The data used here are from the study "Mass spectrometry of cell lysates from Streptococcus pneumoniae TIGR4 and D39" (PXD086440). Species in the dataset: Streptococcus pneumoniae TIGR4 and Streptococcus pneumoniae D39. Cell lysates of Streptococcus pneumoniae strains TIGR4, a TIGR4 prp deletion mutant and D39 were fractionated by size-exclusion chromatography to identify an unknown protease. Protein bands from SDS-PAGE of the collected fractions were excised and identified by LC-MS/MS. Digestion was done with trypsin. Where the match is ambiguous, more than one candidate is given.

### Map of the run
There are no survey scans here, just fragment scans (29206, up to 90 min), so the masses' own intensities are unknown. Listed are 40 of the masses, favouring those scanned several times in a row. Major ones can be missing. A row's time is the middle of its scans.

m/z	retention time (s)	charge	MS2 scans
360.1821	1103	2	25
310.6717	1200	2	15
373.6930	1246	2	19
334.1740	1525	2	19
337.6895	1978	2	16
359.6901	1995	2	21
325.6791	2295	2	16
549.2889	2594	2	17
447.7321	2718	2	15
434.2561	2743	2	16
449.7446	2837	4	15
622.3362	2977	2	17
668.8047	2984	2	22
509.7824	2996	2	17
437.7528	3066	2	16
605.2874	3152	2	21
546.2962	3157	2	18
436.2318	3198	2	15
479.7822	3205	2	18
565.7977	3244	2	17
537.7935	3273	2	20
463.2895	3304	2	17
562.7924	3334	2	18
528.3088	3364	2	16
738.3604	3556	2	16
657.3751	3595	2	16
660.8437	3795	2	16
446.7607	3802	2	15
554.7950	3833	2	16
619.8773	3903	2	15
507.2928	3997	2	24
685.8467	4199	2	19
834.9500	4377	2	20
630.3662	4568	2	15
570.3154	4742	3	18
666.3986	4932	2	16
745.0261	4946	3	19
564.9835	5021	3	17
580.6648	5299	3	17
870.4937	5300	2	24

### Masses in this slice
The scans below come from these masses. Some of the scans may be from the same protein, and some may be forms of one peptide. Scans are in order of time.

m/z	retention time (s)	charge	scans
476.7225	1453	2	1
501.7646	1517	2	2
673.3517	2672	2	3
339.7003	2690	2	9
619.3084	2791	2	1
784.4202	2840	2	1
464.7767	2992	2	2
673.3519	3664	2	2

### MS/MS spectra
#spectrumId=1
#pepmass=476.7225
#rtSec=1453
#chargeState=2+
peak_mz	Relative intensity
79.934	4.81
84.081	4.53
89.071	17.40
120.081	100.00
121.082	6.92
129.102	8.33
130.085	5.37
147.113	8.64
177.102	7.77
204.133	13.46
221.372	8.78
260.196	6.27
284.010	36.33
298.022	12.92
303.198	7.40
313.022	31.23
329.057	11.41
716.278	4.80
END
Peak identities: 147.113: y1 +K, 204.133: y2 +G, 303.198: y3 +V, 129.102: y1-H2O, 130.085: y1-NH3, 177.102: a2, 84.081: immonium K-NH3, 120.081: immonium F
Candidate: FGDDNTVGK
Match confidence: high
Not ruled out: none

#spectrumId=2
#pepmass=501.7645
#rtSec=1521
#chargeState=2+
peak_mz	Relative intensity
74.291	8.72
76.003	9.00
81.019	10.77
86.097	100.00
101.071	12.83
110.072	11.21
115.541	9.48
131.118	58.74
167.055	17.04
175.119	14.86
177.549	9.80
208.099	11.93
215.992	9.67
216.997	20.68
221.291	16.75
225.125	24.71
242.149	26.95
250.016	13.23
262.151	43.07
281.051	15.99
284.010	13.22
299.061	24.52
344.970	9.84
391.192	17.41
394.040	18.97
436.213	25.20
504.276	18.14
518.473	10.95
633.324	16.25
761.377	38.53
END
Peak identities: 175.119: y1 +R, 262.151: y2 +S, 391.192: y3 +E, 504.276: y4 +I, 633.324: y5 +E, 761.377: y6 +Q, 242.149: b2 +LQ, 436.213: y7-H2O 2+, 225.125: b2-NH3, 86.097: immonium L/I, 101.071: immonium Q
Candidate: LQQEIESR
Match confidence: very high
Not ruled out: none

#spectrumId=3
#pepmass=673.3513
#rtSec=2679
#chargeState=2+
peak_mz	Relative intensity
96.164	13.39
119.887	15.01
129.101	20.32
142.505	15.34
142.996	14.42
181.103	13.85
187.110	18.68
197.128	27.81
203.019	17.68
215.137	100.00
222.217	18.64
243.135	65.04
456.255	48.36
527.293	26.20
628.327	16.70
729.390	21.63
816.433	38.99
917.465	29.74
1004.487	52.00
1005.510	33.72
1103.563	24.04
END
Peak identities: 456.255: y4, 527.293: y5 +A, 729.390: y7 +TT, 816.433: y8 +S, 917.465: y9 +T, 1004.487: y10 +S, 1103.563: y11 +V, 243.135: b2 +EI, 215.137: a2
Candidate: EIVSTSTTAPSPR
Match confidence: very high
Not ruled out: none

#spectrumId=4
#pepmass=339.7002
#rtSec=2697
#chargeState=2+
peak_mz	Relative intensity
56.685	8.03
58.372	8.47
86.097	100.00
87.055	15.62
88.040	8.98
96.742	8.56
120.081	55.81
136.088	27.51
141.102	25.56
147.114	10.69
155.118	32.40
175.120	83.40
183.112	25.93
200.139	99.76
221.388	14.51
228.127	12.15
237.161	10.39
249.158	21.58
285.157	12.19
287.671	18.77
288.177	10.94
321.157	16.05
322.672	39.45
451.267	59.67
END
Peak identities: no assignments
Candidate: no confident match

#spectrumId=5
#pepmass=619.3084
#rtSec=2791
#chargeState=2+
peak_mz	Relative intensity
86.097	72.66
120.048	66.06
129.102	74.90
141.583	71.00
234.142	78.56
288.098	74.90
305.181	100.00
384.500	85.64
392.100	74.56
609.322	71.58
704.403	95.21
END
Peak identities: 234.142: y2 +SK, 305.181: y3 +A, 704.403: y7, 129.102: y1-H2O, 288.098: b3-H2O, 86.097: immonium L/I
Candidate: GTM(ox)LDASQIASK
Match confidence: high
Not ruled out: none

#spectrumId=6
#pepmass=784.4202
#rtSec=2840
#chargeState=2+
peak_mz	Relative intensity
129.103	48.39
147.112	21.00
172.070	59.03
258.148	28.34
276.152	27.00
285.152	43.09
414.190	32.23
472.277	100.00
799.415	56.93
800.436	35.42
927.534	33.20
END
Peak identities: 147.112: y1 +K, 276.152: y2 +E, 472.277: y4 +PV, 799.415: y7 +PET, 172.070: b2 +GN, 285.152: b3 +I, 414.190: b4 +E, 129.103: y1-H2O, 258.148: y2-H2O
Candidate: GNIEQVKPETPVEK
Match confidence: very high
Not ruled out: none

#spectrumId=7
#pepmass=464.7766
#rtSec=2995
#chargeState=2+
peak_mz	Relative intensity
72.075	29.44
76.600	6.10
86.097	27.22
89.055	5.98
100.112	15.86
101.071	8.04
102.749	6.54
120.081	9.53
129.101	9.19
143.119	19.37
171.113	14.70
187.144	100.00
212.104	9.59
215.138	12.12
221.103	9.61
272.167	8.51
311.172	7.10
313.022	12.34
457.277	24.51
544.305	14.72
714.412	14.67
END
Peak identities: 457.277: y4, 544.305: y5 +S, 714.412: y7 +GI, 215.138: b2 +TL, 129.101: y1-H2O, 187.144: a2, 143.119: int. LG-CO, 171.113: int. LG, 212.104: int. PN, 311.172: int. PNV, 86.097: immonium L/I
Candidate: TLGISPNVK
Match confidence: high
Not ruled out: none

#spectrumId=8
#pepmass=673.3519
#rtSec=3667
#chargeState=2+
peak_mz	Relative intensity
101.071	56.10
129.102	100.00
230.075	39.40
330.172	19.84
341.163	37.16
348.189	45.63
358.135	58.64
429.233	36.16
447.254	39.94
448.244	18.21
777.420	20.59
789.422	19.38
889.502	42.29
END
Peak identities: 348.189: y3 +SNK, 447.254: y4 +V, 889.502: y8, 230.075: b2 +DN, 358.135: b3 +Q, 129.102: y1-H2O, 330.172: y3-H2O, 429.233: int. VITD, 101.071: immonium Q
Candidate: DNQVITDIVSNK
Match confidence: high
Not ruled out: none

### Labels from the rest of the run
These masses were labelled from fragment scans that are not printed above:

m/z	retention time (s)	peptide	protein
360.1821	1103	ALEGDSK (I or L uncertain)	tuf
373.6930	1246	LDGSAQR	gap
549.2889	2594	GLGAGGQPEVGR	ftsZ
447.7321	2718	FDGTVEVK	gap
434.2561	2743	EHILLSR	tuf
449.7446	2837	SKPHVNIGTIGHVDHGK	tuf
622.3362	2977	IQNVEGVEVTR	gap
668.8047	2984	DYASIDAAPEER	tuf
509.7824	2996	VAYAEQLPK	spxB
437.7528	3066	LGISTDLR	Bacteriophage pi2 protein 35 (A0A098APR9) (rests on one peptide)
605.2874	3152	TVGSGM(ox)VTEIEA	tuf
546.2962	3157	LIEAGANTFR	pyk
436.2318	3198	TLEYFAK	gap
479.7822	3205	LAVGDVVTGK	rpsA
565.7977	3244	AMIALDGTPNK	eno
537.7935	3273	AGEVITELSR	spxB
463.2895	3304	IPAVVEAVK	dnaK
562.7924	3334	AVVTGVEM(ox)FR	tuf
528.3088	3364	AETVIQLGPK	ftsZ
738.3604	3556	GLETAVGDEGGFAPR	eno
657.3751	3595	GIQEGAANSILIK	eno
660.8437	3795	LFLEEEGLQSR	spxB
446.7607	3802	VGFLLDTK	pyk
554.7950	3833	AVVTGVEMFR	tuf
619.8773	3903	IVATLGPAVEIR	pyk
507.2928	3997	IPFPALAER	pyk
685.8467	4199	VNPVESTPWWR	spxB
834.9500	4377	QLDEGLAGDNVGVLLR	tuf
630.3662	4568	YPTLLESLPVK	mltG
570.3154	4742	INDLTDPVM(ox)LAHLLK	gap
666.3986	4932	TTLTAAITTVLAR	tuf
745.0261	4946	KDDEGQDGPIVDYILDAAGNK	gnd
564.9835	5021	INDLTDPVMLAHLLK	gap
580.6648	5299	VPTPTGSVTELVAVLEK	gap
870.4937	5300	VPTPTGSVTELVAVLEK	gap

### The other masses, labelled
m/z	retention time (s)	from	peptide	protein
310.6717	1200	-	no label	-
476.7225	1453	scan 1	FGDDNTVGK	iga
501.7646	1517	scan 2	LQQEIESR	iga
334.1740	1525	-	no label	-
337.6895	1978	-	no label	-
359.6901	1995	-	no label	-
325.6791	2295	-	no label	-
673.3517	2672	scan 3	EIVSTSTTAPSPR	iga
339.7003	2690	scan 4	no label	-
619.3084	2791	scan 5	GTM(ox)LDASQIASK	iga
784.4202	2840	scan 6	GNIEQVKPETPVEK	iga
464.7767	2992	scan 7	TLGISPNVK	iga
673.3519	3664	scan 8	DNQVITDIVSNK	iga

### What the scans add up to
- Scans 1, 2, 3, 5, 6, 7 and 8: 7 peptides of Immunoglobulin A1 protease (iga, Q97QP7). These scans cover residues 373-385, 480-493, 794-801, 1114-1125, 1205-1216, 1290-1298 and 1580-1588 of its 2004 residues.